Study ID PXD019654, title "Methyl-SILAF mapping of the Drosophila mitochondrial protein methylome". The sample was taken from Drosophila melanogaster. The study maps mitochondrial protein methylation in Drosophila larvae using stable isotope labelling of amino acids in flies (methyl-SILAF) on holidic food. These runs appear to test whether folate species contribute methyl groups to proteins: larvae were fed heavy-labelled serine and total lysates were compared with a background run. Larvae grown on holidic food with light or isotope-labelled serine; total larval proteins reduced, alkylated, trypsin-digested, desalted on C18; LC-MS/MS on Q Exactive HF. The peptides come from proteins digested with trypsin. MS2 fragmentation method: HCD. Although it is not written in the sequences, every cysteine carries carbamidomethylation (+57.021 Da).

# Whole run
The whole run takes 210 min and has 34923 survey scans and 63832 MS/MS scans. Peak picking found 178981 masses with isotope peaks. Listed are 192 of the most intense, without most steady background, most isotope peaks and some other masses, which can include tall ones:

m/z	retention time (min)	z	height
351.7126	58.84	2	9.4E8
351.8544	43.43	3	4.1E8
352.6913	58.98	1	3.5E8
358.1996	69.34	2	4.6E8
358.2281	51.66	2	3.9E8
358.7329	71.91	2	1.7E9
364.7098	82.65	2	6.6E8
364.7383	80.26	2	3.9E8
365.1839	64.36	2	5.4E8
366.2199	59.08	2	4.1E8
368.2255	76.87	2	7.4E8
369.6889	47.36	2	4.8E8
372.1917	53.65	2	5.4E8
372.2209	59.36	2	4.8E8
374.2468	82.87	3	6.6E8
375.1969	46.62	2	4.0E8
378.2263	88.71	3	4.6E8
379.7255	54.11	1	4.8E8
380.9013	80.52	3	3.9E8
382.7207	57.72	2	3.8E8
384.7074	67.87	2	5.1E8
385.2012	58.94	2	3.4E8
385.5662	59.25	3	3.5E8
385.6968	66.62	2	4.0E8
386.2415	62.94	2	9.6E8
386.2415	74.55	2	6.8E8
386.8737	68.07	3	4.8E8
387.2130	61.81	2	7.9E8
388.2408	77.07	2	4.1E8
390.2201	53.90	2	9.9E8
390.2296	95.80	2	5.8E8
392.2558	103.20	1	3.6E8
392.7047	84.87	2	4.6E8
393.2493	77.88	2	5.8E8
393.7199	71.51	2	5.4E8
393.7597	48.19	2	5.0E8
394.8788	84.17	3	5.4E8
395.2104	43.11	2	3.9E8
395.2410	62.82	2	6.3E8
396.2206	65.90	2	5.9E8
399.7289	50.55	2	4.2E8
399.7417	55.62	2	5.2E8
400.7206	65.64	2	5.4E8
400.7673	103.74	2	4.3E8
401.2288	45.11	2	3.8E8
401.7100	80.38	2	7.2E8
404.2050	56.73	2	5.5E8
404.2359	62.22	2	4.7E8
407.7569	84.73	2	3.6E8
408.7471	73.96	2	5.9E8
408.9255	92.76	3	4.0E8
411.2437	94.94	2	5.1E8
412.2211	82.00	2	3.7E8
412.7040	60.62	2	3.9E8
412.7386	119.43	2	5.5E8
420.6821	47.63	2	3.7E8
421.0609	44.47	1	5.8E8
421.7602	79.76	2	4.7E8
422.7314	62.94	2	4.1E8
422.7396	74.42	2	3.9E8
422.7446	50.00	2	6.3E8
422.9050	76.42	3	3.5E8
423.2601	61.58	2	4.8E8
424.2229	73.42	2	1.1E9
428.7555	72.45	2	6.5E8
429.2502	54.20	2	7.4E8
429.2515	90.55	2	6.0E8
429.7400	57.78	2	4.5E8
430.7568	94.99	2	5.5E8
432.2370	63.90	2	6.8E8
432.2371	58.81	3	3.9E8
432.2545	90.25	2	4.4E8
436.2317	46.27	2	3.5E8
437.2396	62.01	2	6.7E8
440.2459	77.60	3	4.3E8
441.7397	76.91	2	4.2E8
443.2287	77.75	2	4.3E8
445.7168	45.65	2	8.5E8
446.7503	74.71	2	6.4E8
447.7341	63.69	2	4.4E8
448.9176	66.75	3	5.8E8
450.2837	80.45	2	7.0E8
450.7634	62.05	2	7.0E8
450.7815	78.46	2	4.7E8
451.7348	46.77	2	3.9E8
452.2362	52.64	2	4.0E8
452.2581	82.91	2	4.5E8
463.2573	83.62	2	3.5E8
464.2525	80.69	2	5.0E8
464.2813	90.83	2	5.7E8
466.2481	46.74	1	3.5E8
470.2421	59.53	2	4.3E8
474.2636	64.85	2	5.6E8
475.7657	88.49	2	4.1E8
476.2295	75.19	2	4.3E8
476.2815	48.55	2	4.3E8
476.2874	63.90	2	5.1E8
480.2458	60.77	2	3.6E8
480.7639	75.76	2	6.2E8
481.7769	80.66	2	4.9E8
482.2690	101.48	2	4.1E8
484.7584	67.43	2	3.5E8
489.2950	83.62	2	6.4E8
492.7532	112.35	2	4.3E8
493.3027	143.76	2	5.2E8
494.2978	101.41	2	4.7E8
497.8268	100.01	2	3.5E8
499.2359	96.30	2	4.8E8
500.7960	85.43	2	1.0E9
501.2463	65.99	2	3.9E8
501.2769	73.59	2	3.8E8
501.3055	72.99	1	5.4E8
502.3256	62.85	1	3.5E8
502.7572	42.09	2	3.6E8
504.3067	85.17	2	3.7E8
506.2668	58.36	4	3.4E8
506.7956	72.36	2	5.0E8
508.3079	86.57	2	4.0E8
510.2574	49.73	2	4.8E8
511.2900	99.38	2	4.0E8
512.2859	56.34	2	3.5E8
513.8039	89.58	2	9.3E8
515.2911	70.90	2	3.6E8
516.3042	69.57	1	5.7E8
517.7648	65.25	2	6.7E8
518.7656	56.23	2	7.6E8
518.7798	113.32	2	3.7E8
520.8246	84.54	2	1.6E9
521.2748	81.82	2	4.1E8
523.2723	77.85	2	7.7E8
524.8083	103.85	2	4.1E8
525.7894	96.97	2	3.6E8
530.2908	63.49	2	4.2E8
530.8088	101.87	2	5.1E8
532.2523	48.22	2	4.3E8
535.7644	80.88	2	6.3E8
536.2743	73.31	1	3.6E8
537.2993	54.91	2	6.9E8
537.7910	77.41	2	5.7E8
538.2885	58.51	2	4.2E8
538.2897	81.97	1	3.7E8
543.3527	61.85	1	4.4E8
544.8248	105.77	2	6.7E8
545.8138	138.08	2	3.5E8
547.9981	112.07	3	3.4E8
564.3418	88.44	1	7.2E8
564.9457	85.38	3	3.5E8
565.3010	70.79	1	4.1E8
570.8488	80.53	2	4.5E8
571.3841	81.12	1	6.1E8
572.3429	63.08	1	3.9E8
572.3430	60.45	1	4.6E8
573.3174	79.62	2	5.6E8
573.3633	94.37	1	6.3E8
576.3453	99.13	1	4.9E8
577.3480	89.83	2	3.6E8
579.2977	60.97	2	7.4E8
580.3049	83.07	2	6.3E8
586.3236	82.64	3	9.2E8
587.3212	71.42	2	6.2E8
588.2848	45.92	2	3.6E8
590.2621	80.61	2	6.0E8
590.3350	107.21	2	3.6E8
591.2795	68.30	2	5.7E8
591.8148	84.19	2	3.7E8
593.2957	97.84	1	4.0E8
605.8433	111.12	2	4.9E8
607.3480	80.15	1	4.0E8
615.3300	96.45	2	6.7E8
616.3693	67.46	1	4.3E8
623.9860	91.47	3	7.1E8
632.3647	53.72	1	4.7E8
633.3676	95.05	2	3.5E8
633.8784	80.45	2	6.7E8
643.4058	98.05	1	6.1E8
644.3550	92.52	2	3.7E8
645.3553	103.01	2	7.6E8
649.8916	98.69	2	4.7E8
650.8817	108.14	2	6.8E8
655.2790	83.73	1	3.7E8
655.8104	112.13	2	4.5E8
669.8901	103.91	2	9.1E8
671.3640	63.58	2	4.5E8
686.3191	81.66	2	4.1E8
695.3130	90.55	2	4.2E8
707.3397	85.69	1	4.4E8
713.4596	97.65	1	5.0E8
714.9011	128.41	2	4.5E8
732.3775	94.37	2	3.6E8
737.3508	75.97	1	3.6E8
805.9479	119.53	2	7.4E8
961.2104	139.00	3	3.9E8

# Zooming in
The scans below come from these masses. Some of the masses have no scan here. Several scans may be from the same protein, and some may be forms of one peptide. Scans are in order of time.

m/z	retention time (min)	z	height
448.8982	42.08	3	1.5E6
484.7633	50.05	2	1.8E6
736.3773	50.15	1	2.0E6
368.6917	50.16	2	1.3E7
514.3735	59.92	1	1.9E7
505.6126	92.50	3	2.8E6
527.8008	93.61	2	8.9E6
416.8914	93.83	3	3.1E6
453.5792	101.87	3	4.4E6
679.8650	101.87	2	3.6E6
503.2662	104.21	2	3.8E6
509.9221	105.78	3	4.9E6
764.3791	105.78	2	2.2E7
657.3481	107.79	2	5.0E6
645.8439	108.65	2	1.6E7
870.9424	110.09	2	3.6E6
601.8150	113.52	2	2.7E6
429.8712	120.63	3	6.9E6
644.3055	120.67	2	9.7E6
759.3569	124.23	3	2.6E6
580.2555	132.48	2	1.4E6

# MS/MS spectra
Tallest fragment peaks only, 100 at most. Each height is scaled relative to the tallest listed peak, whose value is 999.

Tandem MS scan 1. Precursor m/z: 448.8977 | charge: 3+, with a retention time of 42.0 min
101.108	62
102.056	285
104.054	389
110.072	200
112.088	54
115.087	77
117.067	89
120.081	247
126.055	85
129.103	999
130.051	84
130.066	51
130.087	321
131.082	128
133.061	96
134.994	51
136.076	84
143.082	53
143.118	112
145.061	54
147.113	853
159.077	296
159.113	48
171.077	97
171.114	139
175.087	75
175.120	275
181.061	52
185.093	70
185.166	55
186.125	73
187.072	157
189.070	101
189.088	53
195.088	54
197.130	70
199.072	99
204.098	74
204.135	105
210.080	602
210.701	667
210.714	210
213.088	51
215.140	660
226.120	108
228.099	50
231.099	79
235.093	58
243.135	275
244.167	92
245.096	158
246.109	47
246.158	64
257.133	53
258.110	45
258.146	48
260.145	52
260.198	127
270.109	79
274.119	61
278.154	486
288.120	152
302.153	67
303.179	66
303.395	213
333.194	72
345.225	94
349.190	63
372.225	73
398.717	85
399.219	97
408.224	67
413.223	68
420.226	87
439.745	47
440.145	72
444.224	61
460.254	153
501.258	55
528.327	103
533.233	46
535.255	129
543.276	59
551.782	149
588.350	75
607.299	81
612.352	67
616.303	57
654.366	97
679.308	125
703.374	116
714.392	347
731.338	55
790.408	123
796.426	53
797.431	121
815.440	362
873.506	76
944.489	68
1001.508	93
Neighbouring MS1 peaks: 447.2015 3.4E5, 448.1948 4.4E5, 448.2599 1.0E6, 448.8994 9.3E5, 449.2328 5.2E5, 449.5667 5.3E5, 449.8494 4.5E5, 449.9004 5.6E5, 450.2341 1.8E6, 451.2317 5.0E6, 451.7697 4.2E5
Peptide matches:
1) LETGETGERPQK, probability 99%
Source protein: Large ribosomal subunit protein uL29m (mRpL47, Q8T3V6)
Peak annotations: 147.113 is y1 +K, 372.225 is y3 +PQ, 528.327 is y4 +R, 714.392 is y6 +GE, 815.440 is y7 +T, 408.224 is y7²⁺, 944.489 is y8 +E, 1001.508 is y9 +G, 501.258 is y9²⁺, 551.782 is y10²⁺ +T, 616.303 is y11²⁺ +E, 243.135 is b2 +LE, 129.103 is y1-H2O, 130.087 is y1-NH3, 258.146 is y2-NH3, 349.190 is y6-NH3²⁺, 797.431 is y7-H2O, 399.219 is y7-H2O²⁺, 607.299 is y11-H2O²⁺, 215.140 is a2, 270.109 is ETG-H2O internal, 288.120 is ETG internal, 444.224 is TGER internal, 101.108 is immonium K, 102.056 is immonium E, 112.088 is immonium R-NH3

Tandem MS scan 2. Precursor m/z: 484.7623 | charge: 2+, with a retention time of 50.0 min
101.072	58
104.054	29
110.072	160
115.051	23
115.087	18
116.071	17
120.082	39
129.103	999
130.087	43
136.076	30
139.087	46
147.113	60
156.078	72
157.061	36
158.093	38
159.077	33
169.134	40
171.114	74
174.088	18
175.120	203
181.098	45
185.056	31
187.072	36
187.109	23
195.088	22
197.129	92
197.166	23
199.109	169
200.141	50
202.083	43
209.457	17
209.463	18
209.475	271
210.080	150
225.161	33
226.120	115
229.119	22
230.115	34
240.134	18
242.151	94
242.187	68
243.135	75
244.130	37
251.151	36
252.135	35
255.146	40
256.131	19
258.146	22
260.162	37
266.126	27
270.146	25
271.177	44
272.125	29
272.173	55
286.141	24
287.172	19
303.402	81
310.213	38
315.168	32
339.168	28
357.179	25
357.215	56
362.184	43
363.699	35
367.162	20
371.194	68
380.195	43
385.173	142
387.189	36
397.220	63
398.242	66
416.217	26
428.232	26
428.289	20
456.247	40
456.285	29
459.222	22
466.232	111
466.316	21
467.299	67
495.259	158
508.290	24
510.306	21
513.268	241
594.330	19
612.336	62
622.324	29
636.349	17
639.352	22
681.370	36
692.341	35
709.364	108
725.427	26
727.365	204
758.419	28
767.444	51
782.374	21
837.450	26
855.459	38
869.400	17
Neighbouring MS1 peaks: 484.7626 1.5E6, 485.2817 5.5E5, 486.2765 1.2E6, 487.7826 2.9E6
Peptide matches:
1) SNKELHQL, probability 80%
Source protein: Large ribosomal subunit protein uL29m (mRpL47, Q8T3V6), if the peptide is right
Peak annotations: 260.162 is y2 +QL, 397.220 is y3 +H, 510.306 is y4 +L, 639.352 is y5 +E, 767.444 is y6 +K, 202.083 is b2 +SN, 459.222 is b4 +KE, 230.115 is b4²⁺, 709.364 is b6 +LH, 242.151 is y2-H2O, 243.135 is y2-NH3, 380.195 is y3-NH3, 622.324 is y5-NH3, 185.056 is b2-NH3, 692.341 is b6-NH3, 174.088 is a2, 681.370 is a6, 101.072 is immonium Q, 110.072 is immonium H

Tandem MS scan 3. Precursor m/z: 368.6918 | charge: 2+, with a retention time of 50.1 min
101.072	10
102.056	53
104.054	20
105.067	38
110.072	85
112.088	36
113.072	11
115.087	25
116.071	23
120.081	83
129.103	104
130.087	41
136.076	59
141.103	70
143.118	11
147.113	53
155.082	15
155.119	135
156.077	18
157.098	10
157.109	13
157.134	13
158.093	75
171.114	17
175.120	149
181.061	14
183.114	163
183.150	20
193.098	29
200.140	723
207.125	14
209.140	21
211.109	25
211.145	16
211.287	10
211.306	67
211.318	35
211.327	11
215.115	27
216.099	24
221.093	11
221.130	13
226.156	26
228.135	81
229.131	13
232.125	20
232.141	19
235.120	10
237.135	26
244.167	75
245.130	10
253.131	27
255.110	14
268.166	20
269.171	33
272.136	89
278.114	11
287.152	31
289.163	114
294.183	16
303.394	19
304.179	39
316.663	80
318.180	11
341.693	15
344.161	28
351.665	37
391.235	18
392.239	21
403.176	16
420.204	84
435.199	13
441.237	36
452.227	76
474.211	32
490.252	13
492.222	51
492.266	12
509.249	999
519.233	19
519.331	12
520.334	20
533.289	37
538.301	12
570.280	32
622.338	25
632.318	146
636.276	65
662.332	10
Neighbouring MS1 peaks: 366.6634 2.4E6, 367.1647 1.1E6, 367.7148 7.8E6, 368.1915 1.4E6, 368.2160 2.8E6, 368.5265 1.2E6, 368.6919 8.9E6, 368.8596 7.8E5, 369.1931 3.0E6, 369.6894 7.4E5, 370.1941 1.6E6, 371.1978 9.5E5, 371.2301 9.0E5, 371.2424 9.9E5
Peptide matches:
1) NIGYGGR, probability 99%
Source protein: Large ribosomal subunit protein uL29m (mRpL47, Q8T3V6)
Peak annotations: 175.120 is y1 +R, 232.141 is y2 +G, 289.163 is y3 +G, 452.227 is y4 +Y, 509.249 is y5 +G, 622.338 is y6 +I, 228.135 is b2 +NI, 157.109 is y1-H2O, 158.093 is y1-NH3, 215.115 is y2-NH3, 272.136 is y3-NH3, 435.199 is y4-NH3, 492.222 is y5-NH3, 211.109 is b2-NH3, 200.140 is a2, 143.118 is IG-CO internal, 171.114 is IG internal, 193.098 is GY-CO internal, 221.093 is GY internal, 278.114 is GYG internal, 112.088 is immonium R-NH3, 136.076 is immonium Y

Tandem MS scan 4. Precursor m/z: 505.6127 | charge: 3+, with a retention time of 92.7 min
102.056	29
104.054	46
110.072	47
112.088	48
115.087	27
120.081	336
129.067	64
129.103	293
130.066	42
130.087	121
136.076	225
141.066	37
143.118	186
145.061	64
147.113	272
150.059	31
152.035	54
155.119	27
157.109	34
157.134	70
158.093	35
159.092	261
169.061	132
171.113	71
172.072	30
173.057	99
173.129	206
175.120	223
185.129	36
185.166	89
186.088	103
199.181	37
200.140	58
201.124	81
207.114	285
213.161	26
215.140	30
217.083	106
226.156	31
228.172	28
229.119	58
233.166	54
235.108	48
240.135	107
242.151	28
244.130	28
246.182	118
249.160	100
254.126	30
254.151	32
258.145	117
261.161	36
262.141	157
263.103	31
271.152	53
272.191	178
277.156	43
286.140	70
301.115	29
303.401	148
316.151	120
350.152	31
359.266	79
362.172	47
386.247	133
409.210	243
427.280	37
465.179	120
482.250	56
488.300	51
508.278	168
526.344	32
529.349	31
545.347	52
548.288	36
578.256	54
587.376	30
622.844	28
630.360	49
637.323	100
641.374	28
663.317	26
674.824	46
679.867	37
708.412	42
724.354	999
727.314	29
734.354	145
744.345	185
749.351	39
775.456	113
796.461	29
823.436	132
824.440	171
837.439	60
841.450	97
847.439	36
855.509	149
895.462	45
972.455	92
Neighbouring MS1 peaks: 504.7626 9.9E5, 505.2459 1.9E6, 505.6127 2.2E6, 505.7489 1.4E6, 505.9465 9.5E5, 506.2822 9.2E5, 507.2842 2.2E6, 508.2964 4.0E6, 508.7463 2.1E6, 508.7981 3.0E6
Peptide matches:
1) RNPNFDLDVLRR, probability 99%
Source protein: Large ribosomal subunit protein uL29m (mRpL47, Q8T3V6)
Peak annotations: 175.120 is y1 +R, 272.191 is y4²⁺ +VLR, 386.247 is y6²⁺ +LD, 622.844 is y10²⁺, 679.867 is y11²⁺ +N, 271.152 is b2 +RN, 482.250 is b4 +PN, 744.345 is b6 +FD, 972.455 is b8 +LD, 157.109 is y1-H2O, 158.093 is y1-NH3, 427.280 is y3-NH3, 526.344 is y4-NH3, 641.374 is y5-NH3, 254.126 is b2-NH3, 727.314 is b6-NH3, 112.088 is immonium R-NH3, 120.081 is immonium F
Likely interfering peptide: DGISEVFDK (2+), giving 147.113 is y1, 173.057 is b2, 262.141 is y2, 286.140 is b3, 409.210 is y3, 508.278 is y4, 637.323 is y5, 724.354 is y6, 837.439 is y7

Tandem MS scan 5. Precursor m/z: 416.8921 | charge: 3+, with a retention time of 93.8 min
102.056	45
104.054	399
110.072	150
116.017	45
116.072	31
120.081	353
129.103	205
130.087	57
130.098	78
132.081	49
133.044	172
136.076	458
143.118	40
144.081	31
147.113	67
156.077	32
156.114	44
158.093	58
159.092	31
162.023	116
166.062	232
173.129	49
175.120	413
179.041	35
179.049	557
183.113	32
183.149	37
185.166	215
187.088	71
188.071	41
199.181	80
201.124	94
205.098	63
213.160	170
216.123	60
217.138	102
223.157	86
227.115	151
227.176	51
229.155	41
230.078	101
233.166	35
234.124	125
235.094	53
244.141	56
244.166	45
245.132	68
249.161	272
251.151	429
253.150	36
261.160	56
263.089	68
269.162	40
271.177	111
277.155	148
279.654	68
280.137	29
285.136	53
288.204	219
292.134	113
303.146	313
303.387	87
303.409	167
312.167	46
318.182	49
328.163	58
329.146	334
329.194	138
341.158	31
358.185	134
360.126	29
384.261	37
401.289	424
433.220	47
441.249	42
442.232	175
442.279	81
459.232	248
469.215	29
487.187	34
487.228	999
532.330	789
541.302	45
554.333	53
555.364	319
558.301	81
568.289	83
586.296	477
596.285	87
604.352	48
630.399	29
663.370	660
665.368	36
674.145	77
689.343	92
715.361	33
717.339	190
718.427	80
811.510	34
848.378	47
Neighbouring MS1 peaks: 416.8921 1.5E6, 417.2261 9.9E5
Peptide matches:
1) SRNEVMMILR, probability 99%
Source protein: Large ribosomal subunit protein uL29m (mRpL47, Q8T3V6)
Peak annotations: 175.120 is y1 +R, 288.204 is y2 +L, 401.289 is y3 +I, 532.330 is y4 +M, 663.370 is y5 +M, 244.141 is b2 +SR, 358.185 is b3 +N, 487.228 is b4 +E, 586.296 is b5 +V, 717.339 is b6 +M, 848.378 is b7 +M, 158.093 is y1-NH3, 271.177 is y2-NH3, 384.261 is y3-NH3, 227.115 is b2-NH3, 341.158 is b3-NH3, 469.215 is b4-H2O, 568.289 is b5-H2O, 285.136 is b5-NH3²⁺, 459.232 is a4, 558.301 is a5, 689.343 is a6, 102.056 is immonium E, 104.054 is immonium M

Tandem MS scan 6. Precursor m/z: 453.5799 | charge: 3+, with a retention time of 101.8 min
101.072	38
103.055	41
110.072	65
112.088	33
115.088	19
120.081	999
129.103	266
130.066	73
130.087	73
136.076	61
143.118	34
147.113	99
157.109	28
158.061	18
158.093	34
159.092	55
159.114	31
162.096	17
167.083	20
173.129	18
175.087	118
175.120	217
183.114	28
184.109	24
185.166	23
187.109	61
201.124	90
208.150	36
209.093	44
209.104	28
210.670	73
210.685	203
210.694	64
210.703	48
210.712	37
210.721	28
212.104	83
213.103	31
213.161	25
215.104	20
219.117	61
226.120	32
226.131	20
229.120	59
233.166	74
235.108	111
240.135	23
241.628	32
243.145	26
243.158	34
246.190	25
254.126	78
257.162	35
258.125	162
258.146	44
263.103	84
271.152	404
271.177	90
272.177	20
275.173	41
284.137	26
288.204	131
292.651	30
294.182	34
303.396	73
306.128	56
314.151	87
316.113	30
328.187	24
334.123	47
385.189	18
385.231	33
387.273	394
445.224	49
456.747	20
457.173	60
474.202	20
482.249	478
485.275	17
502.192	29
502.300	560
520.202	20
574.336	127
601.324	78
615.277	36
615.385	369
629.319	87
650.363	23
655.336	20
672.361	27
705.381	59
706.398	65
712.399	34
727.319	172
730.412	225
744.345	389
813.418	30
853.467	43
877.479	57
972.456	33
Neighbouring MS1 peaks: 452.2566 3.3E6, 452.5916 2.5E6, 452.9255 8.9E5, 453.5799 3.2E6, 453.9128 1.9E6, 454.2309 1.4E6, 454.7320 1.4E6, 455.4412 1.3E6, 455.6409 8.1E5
Compared with scan 4, this peptide measures about 156.10 Da lighter. Shared peaks include scan 4's b2, b4, b6, b8 and y1.
Peptide matches:
1) RNPNFDLDVLR, probability 99%
Source protein: Large ribosomal subunit protein uL29m (mRpL47, Q8T3V6)
Peak annotations: 175.120 is y1 +R, 288.204 is y2 +L, 387.273 is y3 +V, 502.300 is y4 +D, 615.385 is y5 +L, 730.412 is y6 +D, 877.479 is y7 +F, 271.152 is b2 +RN, 482.249 is b4 +PN, 241.628 is b4²⁺, 629.319 is b5 +F, 744.345 is b6 +D, 972.456 is b8 +LD, 157.109 is y1-H2O, 158.093 is y1-NH3, 271.177 is y2-NH3, 485.275 is y4-NH3, 712.399 is y6-H2O, 254.126 is b2-NH3, 727.319 is b6-NH3, 243.158 is a2, 601.324 is a5, 184.109 is NP-CO internal, 185.166 is VL-CO internal, 187.109 is DV-CO internal, 201.124 is DL-CO internal, 212.104 is NP internal, 213.161 is VL internal, 215.104 is DV internal, 229.120 is DL internal, 235.108 is FD-CO internal, 263.103 is FD internal, 328.187 is LDV internal, 474.202 is PNFD internal, 112.088 is immonium R-NH3, 120.081 is immonium F

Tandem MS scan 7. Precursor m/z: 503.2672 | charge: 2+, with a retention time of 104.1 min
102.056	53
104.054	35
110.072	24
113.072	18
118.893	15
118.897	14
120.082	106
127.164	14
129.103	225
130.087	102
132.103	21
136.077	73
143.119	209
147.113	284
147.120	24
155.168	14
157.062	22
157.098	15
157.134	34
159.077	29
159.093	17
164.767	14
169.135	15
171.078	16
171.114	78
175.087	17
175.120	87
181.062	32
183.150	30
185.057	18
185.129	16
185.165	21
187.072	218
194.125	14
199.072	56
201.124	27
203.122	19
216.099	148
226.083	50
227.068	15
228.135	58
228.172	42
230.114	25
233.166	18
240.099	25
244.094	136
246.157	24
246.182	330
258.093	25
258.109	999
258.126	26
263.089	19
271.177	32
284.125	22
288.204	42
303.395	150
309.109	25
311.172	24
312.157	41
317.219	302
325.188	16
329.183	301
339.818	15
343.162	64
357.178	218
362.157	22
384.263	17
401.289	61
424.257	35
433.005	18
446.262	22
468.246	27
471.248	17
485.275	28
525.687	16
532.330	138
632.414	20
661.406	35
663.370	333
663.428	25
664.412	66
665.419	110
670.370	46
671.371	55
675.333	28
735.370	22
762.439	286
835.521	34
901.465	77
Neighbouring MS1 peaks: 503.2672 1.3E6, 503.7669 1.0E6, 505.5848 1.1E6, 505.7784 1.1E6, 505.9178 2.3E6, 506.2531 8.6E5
Against scan 5, the neutral mass is about 243.13 Da lighter. Shared peaks include that scan's y1, y2, y3, y4 and y5. Shifted by that mass: scan 5's b4 to 244.094 (b2 here), b5 to 343.162 (b3 here).
Peptide matches:
1) NEVMMILR, probability 99%
Source protein: Large ribosomal subunit protein uL29m (mRpL47, Q8T3V6)
Peak annotations: 175.120 is y1 +R, 288.204 is y2 +L, 401.289 is y3 +I, 532.330 is y4 +M, 663.370 is y5 +M, 762.439 is y6 +V, 244.094 is b2 +NE, 343.162 is b3 +V, 271.177 is y2-NH3, 384.263 is y3-NH3, 226.083 is b2-H2O, 227.068 is b2-NH3, 216.099 is a2, 362.157 is VMM internal, 102.056 is immonium E, 104.054 is immonium M

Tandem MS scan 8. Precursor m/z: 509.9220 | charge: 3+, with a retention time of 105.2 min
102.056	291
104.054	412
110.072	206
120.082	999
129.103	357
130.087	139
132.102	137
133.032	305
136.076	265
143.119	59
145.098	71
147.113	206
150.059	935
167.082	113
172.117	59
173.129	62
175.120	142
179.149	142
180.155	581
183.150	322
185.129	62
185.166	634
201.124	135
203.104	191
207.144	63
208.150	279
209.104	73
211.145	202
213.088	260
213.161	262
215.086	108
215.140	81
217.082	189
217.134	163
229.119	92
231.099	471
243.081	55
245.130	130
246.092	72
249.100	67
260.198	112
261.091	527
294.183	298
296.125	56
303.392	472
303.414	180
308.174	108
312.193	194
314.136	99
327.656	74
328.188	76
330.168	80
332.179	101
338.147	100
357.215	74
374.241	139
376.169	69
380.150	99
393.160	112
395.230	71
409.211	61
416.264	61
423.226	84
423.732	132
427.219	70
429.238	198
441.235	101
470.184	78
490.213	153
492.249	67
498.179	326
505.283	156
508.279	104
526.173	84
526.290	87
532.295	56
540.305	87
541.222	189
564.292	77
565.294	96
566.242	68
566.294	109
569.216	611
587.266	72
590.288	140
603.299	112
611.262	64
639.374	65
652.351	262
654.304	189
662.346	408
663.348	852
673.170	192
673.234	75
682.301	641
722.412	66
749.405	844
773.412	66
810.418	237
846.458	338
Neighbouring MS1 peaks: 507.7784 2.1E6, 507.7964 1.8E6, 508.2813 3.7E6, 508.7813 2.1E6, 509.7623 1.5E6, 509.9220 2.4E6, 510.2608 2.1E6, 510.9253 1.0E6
Peptide matches:
1) ACEHALPPFMNLK, probability 99%
Source protein: Large ribosomal subunit protein uL29m (mRpL47, Q8T3V6)
Peak annotations: 147.113 is y1 +K, 260.198 is y2 +L, 374.241 is y3 +N, 505.283 is y4 +M, 652.351 is y5 +F, 749.405 is y6 +P, 846.458 is y7 +P, 423.732 is y7²⁺, 498.179 is b4, 569.216 is b5 +A, 682.301 is b6 +L, 129.103 is y1-H2O, 130.087 is y1-NH3, 357.215 is y3-NH3, 470.184 is a4, 541.222 is a5, 654.304 is a6, 338.147 is EHA internal, 376.169 is PFM internal, 393.160 is FMN internal, 490.213 is PFMN internal, 587.266 is PPFMN internal, 603.299 is PFMNL internal, 102.056 is immonium E, 104.054 is immonium M, 110.072 is immonium H, 120.082 is immonium F

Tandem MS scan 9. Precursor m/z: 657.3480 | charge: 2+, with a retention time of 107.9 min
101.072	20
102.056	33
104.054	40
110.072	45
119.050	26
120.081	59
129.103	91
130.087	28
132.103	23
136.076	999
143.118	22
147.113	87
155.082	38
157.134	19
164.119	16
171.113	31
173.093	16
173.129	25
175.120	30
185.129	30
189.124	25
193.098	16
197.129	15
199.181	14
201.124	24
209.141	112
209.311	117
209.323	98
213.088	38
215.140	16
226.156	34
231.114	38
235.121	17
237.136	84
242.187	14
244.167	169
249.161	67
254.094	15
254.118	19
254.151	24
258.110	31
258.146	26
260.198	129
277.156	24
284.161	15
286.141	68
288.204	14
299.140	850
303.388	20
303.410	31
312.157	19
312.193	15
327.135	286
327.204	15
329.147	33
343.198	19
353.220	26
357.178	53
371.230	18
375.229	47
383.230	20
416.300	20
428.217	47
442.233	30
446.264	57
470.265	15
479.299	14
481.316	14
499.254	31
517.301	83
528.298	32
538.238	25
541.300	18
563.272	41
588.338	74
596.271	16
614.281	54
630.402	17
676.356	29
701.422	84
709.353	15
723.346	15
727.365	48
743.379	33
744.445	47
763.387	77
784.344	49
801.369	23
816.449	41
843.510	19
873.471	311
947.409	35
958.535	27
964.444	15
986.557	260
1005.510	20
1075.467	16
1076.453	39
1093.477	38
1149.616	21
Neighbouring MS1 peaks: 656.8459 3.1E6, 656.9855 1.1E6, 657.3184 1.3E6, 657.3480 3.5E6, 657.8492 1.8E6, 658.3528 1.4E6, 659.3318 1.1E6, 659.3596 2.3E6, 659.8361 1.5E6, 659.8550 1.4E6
Peptide matches:
1) [-17.0265]-QFPDVNVDKLR, probability 90%
Source protein: Large ribosomal subunit protein uL29m (mRpL47, Q8T3V6)
Peak annotations: 175.120 is y1 +R, 288.204 is y2 +L, 416.300 is y3 +K, 630.402 is y5 +VD, 744.445 is y6 +N, 843.510 is y7 +V, 958.535 is y8 +D, 528.298 is y9²⁺ +P, 231.114 is a2, 101.072 is immonium Q, 120.081 is immonium F
Likely interfering peptide: YYIGDLAAADIK (2+), giving 147.113 is y1, 260.198 is y2, 327.135 is b2, 446.264 is y4, 517.301 is y5, 588.338 is y6, 701.422 is y7, 816.449 is y8, 873.471 is y9, 986.557 is y10, 1149.616 is y11

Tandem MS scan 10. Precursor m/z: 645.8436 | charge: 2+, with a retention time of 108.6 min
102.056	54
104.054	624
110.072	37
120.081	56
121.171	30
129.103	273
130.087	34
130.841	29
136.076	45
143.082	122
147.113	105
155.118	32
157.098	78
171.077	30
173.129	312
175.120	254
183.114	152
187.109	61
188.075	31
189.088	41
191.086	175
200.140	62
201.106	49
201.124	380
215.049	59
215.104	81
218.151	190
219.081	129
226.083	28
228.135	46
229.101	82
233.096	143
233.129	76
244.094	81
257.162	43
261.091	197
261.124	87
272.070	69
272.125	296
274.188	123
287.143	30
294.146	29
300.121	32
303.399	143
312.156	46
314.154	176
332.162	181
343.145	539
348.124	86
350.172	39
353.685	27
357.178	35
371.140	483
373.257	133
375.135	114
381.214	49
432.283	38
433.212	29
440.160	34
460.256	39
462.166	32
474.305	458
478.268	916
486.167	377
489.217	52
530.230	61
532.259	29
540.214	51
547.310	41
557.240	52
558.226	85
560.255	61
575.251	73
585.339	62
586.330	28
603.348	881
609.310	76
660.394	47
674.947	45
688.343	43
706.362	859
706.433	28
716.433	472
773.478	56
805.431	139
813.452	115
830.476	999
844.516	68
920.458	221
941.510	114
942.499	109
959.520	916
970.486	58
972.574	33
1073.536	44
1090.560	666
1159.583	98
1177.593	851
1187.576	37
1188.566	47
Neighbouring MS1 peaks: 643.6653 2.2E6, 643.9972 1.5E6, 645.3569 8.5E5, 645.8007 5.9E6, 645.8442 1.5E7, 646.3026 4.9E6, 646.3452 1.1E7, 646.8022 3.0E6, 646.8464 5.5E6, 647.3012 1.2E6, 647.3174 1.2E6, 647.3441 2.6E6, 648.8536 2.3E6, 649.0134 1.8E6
Peptide matches:
1) ISMENLETVVR, probability 99%
Source protein: Large ribosomal subunit protein uL29m (mRpL47, Q8T3V6)
Peak annotations: 175.120 is y1 +R, 274.188 is y2 +V, 373.257 is y3 +V, 474.305 is y4 +T, 603.348 is y5 +E, 716.433 is y6 +L, 830.476 is y7 +N, 959.520 is y8 +E, 1090.560 is y9 +M, 1177.593 is y10 +S, 201.124 is b2 +IS, 332.162 is b3 +M, 575.251 is b5 +EN, 688.343 is b6 +L, 257.162 is y2-NH3, 585.339 is y5-H2O, 813.452 is y7-NH3, 941.510 is y8-H2O, 942.499 is y8-NH3, 1073.536 is y9-NH3, 1159.583 is y10-H2O, 183.114 is b2-H2O, 314.154 is b3-H2O, 557.240 is b5-H2O, 558.226 is b5-NH3, 173.129 is a2, 191.086 is SM-CO internal, 200.140 is NL-CO internal, 219.081 is SM internal, 226.083 is EN-H2O internal, 228.135 is NL internal, 233.096 is ME-CO internal, 244.094 is EN internal, 261.091 is ME internal, 348.124 is SME internal, 357.178 is ENL internal, 375.135 is MEN internal, 462.166 is SMEN internal, 102.056 is immonium E, 104.054 is immonium M

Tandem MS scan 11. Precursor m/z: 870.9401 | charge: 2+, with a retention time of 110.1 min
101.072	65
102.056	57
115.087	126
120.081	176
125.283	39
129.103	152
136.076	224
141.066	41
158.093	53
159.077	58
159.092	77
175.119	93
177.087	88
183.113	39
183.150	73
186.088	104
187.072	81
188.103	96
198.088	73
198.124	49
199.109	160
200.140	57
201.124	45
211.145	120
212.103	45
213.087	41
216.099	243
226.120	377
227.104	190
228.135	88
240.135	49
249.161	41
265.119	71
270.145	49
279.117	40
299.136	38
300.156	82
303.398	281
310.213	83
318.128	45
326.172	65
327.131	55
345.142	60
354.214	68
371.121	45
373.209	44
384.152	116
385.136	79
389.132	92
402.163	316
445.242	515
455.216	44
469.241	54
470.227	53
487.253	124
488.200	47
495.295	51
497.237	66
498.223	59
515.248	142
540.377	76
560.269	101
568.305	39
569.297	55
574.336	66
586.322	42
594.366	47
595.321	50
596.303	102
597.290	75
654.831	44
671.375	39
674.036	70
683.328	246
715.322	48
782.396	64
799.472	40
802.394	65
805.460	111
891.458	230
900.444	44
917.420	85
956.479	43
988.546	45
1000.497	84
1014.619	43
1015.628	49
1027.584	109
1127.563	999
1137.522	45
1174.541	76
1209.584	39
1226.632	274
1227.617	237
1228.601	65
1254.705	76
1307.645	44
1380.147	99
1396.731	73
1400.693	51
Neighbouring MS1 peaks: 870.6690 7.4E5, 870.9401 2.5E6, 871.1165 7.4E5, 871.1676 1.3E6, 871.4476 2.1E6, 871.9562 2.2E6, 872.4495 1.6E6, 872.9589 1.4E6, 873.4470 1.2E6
Peptide matches:
1) NTEGIVPLDELDPNSK, probability 99%
Source protein: Large ribosomal subunit protein mL54 (mRpL54, Q8T9B2)
Peak annotations: 445.242 is y4, 560.269 is y5 +D, 802.394 is y7 +EL, 917.420 is y8 +D, 1127.563 is y10 +PL, 1226.632 is y11 +V, 1396.731 is y13 +GI, 216.099 is b2 +NT, 345.142 is b3 +E, 402.163 is b4 +G, 515.248 is b5 +I, 129.103 is y1-H2O, 198.088 is b2-H2O, 327.131 is b3-H2O, 384.152 is b4-H2O, 385.136 is b4-NH3, 497.237 is b5-H2O, 498.223 is b5-NH3, 596.303 is b6-H2O, 597.290 is b6-NH3, 188.103 is a2, 487.253 is a5, 299.136 is PNS internal, 300.156 is EGI internal, 310.213 is IVP internal, 326.172 is PLD internal, 455.216 is PLDE internal, 683.328 is PLDELD internal, 102.056 is immonium E

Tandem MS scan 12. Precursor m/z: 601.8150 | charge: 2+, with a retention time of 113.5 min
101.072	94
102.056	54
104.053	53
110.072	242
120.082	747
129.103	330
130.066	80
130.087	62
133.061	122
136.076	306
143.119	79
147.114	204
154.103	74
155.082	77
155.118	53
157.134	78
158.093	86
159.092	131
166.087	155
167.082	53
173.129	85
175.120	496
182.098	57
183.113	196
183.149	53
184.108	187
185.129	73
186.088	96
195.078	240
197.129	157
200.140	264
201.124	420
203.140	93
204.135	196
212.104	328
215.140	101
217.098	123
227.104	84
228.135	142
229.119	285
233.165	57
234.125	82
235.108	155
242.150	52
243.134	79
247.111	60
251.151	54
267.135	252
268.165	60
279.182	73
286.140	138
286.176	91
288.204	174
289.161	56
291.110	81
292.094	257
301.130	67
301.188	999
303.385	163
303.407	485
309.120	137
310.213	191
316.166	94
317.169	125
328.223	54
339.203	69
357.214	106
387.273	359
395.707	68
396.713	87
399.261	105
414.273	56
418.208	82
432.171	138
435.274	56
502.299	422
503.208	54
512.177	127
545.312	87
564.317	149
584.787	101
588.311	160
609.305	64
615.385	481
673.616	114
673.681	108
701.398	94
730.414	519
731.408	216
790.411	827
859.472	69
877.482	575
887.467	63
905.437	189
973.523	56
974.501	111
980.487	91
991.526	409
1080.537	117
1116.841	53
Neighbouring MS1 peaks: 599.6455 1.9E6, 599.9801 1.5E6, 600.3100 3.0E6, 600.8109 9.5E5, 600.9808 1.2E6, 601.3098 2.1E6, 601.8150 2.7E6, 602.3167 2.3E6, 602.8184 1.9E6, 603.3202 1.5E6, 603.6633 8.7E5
Relative to scan 6, this peptide measures about 156.10 Da lighter. Recurring here: scan 6's y1, y2, y3, y4, y5, y6 and y7.
Peptide matches:
1) NPNFDLDVLR, probability 99%
Source protein: Large ribosomal subunit protein uL29m (mRpL47, Q8T3V6)
Peak annotations: 175.120 is y1 +R, 288.204 is y2 +L, 387.273 is y3 +V, 502.299 is y4 +D, 615.385 is y5 +L, 730.414 is y6 +D, 877.482 is y7 +F, 991.526 is y8 +N, 212.104 is b2 +NP, 158.093 is y1-NH3, 859.472 is y7-H2O, 973.523 is y8-H2O, 974.501 is y8-NH3, 195.078 is b2-NH3, 309.120 is b3-NH3, 184.108 is a2, 120.082 is immonium F

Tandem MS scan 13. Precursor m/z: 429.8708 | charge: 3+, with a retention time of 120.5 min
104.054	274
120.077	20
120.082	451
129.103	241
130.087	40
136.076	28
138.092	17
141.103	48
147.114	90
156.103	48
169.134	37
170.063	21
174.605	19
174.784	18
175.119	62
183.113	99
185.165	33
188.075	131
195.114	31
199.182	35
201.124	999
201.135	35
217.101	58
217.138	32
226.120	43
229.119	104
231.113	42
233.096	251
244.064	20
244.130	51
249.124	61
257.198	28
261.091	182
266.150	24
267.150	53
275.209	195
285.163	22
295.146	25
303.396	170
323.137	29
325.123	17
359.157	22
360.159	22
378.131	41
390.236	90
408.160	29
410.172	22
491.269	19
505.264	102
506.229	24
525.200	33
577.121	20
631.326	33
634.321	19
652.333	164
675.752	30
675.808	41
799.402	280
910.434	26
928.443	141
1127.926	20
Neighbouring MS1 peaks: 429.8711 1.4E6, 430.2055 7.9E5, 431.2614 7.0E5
Peptide matches:
1) DLMEFFDDKK, probability 99%
Source protein: Large ribosomal subunit protein uL29m (mRpL47, Q8T3V6)
Peak annotations: 147.114 is y1 +K, 275.209 is y2 +K, 390.236 is y3 +D, 505.264 is y4 +D, 652.333 is y5 +F, 799.402 is y6 +F, 928.443 is y7 +E, 229.119 is b2 +DL, 360.159 is b3 +M, 129.103 is y1-H2O, 130.087 is y1-NH3, 257.198 is y2-H2O, 244.130 is y4-H2O²⁺, 634.321 is y5-H2O, 910.434 is y7-H2O, 201.124 is a2, 233.096 is ME-CO internal, 261.091 is ME internal, 267.150 is FF-CO internal, 295.146 is FF internal, 359.157 is DDK internal, 378.131 is FDD internal, 408.160 is MEF internal, 410.172 is FFD internal, 506.229 is FDDK internal, 525.200 is FFDD internal, 104.054 is immonium M, 120.082 is immonium F

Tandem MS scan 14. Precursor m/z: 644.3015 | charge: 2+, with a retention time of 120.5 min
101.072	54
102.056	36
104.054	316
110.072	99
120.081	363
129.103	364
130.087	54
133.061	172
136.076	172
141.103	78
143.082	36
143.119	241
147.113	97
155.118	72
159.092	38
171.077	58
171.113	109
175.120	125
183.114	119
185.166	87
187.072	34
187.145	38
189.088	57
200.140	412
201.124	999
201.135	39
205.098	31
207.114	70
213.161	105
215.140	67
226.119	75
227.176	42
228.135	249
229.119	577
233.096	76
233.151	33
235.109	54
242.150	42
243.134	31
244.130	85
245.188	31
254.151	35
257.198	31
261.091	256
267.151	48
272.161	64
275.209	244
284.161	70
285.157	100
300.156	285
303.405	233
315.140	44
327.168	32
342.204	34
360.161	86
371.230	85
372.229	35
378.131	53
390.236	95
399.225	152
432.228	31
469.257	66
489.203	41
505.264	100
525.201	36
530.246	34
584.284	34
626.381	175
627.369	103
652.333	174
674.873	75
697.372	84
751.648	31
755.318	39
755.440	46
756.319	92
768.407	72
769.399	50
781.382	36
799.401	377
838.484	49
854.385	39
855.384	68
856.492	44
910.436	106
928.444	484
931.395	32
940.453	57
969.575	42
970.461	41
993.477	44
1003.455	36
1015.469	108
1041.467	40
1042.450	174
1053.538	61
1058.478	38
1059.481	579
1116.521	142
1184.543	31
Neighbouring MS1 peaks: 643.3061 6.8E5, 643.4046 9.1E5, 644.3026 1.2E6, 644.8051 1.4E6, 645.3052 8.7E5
The same neutral mass as scan 13, in a different charge state and at about the same time. Shared peaks include that scan's b3, y1, y2, y3, y4, y5, y6 and y7.
Peptide matches:
1) DLMEFFDDKK, probability 99%
Source protein: Large ribosomal subunit protein uL29m (mRpL47, Q8T3V6)
Peak annotations: 147.113 is y1 +K, 275.209 is y2 +K, 390.236 is y3 +D, 505.264 is y4 +D, 652.333 is y5 +F, 799.401 is y6 +F, 928.444 is y7 +E, 1059.481 is y8 +M, 530.246 is y8²⁺, 229.119 is b2 +DL, 360.161 is b3 +M, 489.203 is b4 +E, 129.103 is y1-H2O, 130.087 is y1-NH3, 257.198 is y2-H2O, 372.229 is y3-H2O, 910.436 is y7-H2O, 1041.467 is y8-H2O, 1042.450 is y8-NH3, 201.124 is a2, 233.096 is ME-CO internal, 244.130 is DK internal, 261.091 is ME internal, 378.131 is FDD internal, 525.201 is FFDD internal, 102.056 is immonium E, 104.054 is immonium M, 120.081 is immonium F

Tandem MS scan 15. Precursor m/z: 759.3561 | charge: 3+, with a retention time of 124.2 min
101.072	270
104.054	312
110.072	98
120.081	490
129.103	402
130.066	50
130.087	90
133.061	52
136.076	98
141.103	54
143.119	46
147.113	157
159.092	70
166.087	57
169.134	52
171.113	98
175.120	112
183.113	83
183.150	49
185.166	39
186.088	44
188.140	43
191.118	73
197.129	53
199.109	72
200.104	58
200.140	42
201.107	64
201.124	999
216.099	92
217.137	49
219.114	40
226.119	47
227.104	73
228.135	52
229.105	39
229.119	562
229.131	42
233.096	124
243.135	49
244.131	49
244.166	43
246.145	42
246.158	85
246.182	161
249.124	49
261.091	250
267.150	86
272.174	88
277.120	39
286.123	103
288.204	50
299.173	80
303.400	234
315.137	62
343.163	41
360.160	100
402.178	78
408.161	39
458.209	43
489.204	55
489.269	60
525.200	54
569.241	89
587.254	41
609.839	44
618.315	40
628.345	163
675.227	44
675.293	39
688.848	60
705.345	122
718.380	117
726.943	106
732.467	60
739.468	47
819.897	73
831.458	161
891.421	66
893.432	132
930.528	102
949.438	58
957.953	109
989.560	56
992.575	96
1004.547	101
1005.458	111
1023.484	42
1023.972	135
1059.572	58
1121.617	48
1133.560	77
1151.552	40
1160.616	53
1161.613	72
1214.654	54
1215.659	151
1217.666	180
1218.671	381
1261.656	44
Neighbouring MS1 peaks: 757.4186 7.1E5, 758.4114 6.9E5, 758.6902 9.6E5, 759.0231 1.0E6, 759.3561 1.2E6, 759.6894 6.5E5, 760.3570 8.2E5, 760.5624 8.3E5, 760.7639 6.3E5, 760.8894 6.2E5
Peptide matches:
1) DLMEFFDDKKNWSENEVK at M+2, probability 99%
Source protein: Large ribosomal subunit protein uL29m (mRpL47, Q8T3V6)
Peak annotations: 147.113 is y1 +K, 246.182 is y2 +V, 489.269 is y4 +NE, 618.315 is y5 +E, 705.345 is y6 +S, 891.421 is y7 +W, 1005.458 is y8 +N, 1133.560 is y9 +K, 1261.656 is y10 +K, 688.848 is y11²⁺ +D, 819.897 is y13²⁺ +FD, 893.432 is y14²⁺ +F, 957.953 is y15²⁺ +E, 1023.484 is y16²⁺ +M, 229.119 is b2 +DL, 360.160 is b3 +M, 489.204 is b4 +E, 129.103 is y1-H2O, 130.087 is y1-NH3, 949.438 is y15-NH3²⁺, 201.124 is a2, 343.163 is NEV internal, 408.161 is MEF internal, 525.200 is FFDD internal, 104.054 is immonium M, 120.081 is immonium F, 159.092 is immonium W

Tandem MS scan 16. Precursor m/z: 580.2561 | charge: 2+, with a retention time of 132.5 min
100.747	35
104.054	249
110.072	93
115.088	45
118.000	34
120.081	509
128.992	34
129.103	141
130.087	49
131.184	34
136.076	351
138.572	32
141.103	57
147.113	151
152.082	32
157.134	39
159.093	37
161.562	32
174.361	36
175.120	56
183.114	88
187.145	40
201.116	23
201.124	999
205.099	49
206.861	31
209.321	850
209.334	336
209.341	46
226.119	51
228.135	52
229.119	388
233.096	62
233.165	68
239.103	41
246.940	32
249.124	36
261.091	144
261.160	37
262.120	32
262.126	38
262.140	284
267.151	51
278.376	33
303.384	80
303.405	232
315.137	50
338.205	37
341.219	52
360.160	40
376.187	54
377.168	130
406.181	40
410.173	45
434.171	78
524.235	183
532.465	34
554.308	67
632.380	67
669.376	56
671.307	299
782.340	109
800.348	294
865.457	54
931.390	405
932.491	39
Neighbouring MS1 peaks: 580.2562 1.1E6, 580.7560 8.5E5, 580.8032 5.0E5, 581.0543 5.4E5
Compared with scan 14, this peptide measures about 128.09 Da lighter. Recurring here: that scan's b2, b3 and y1. Shifted by that mass: that scan's y3 to 262.140 (y2 here), y4 to 377.168 (y3 here), y5 to 524.235 (y4 here), y6 to 671.307 (y5 here), y7 to 800.348 (y6 here).
Peptide matches:
1) DLMEFFDDK, probability 99%
Source protein: Large ribosomal subunit protein uL29m (mRpL47, Q8T3V6)
Peak annotations: 147.113 is y1 +K, 262.140 is y2 +D, 377.168 is y3 +D, 524.235 is y4 +F, 671.307 is y5 +F, 800.348 is y6 +E, 931.390 is y7 +M, 229.119 is b2 +DL, 360.160 is b3 +M, 129.103 is y1-H2O, 130.087 is y1-NH3, 782.340 is y6-H2O, 201.124 is a2, 233.096 is ME-CO internal, 261.091 is ME internal, 410.173 is FFD internal, 104.054 is immonium M, 120.081 is immonium F

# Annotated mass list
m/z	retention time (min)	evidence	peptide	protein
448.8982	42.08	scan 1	LETGETGERPQK	mRpL47
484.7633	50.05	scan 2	SNKELHQL (uncertain)	mRpL47, if the peptide is right
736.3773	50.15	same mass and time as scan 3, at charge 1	NIGYGGR	mRpL47
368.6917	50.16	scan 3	NIGYGGR	mRpL47
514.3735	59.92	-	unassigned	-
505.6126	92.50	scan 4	RNPNFDLDVLRR	mRpL47
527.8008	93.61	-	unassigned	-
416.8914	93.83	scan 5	SRNEVMMILR	mRpL47
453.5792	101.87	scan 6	RNPNFDLDVLR	mRpL47
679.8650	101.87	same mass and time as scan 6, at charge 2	RNPNFDLDVLR	mRpL47
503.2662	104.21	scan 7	NEVMMILR	mRpL47
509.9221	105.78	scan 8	ACEHALPPFMNLK	mRpL47
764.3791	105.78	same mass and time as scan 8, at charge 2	ACEHALPPFMNLK	mRpL47
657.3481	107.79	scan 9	[-17.0265]-QFPDVNVDKLR	mRpL47
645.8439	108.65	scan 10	ISMENLETVVR	mRpL47
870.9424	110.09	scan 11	NTEGIVPLDELDPNSK	mRpL54
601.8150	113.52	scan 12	NPNFDLDVLR	mRpL47
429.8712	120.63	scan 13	DLMEFFDDKK	mRpL47
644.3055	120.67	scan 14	DLMEFFDDKK	mRpL47
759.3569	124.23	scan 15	DLMEFFDDKKNWSENEVK at M+2	mRpL47
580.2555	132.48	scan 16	DLMEFFDDK	mRpL47

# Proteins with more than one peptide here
- Scans 1, 3, 4, 5, 6, 7, 8, 9, 10, 12, 13, 14, 15 and 16: 13 peptides of Large ribosomal subunit protein uL29m (mRpL47, Q8T3V6). These scans cover residues 58-75, 132-142, 151-162, 176-188, 194-200 and 224-256 of its 271 residues. Scan 2 may belong here too.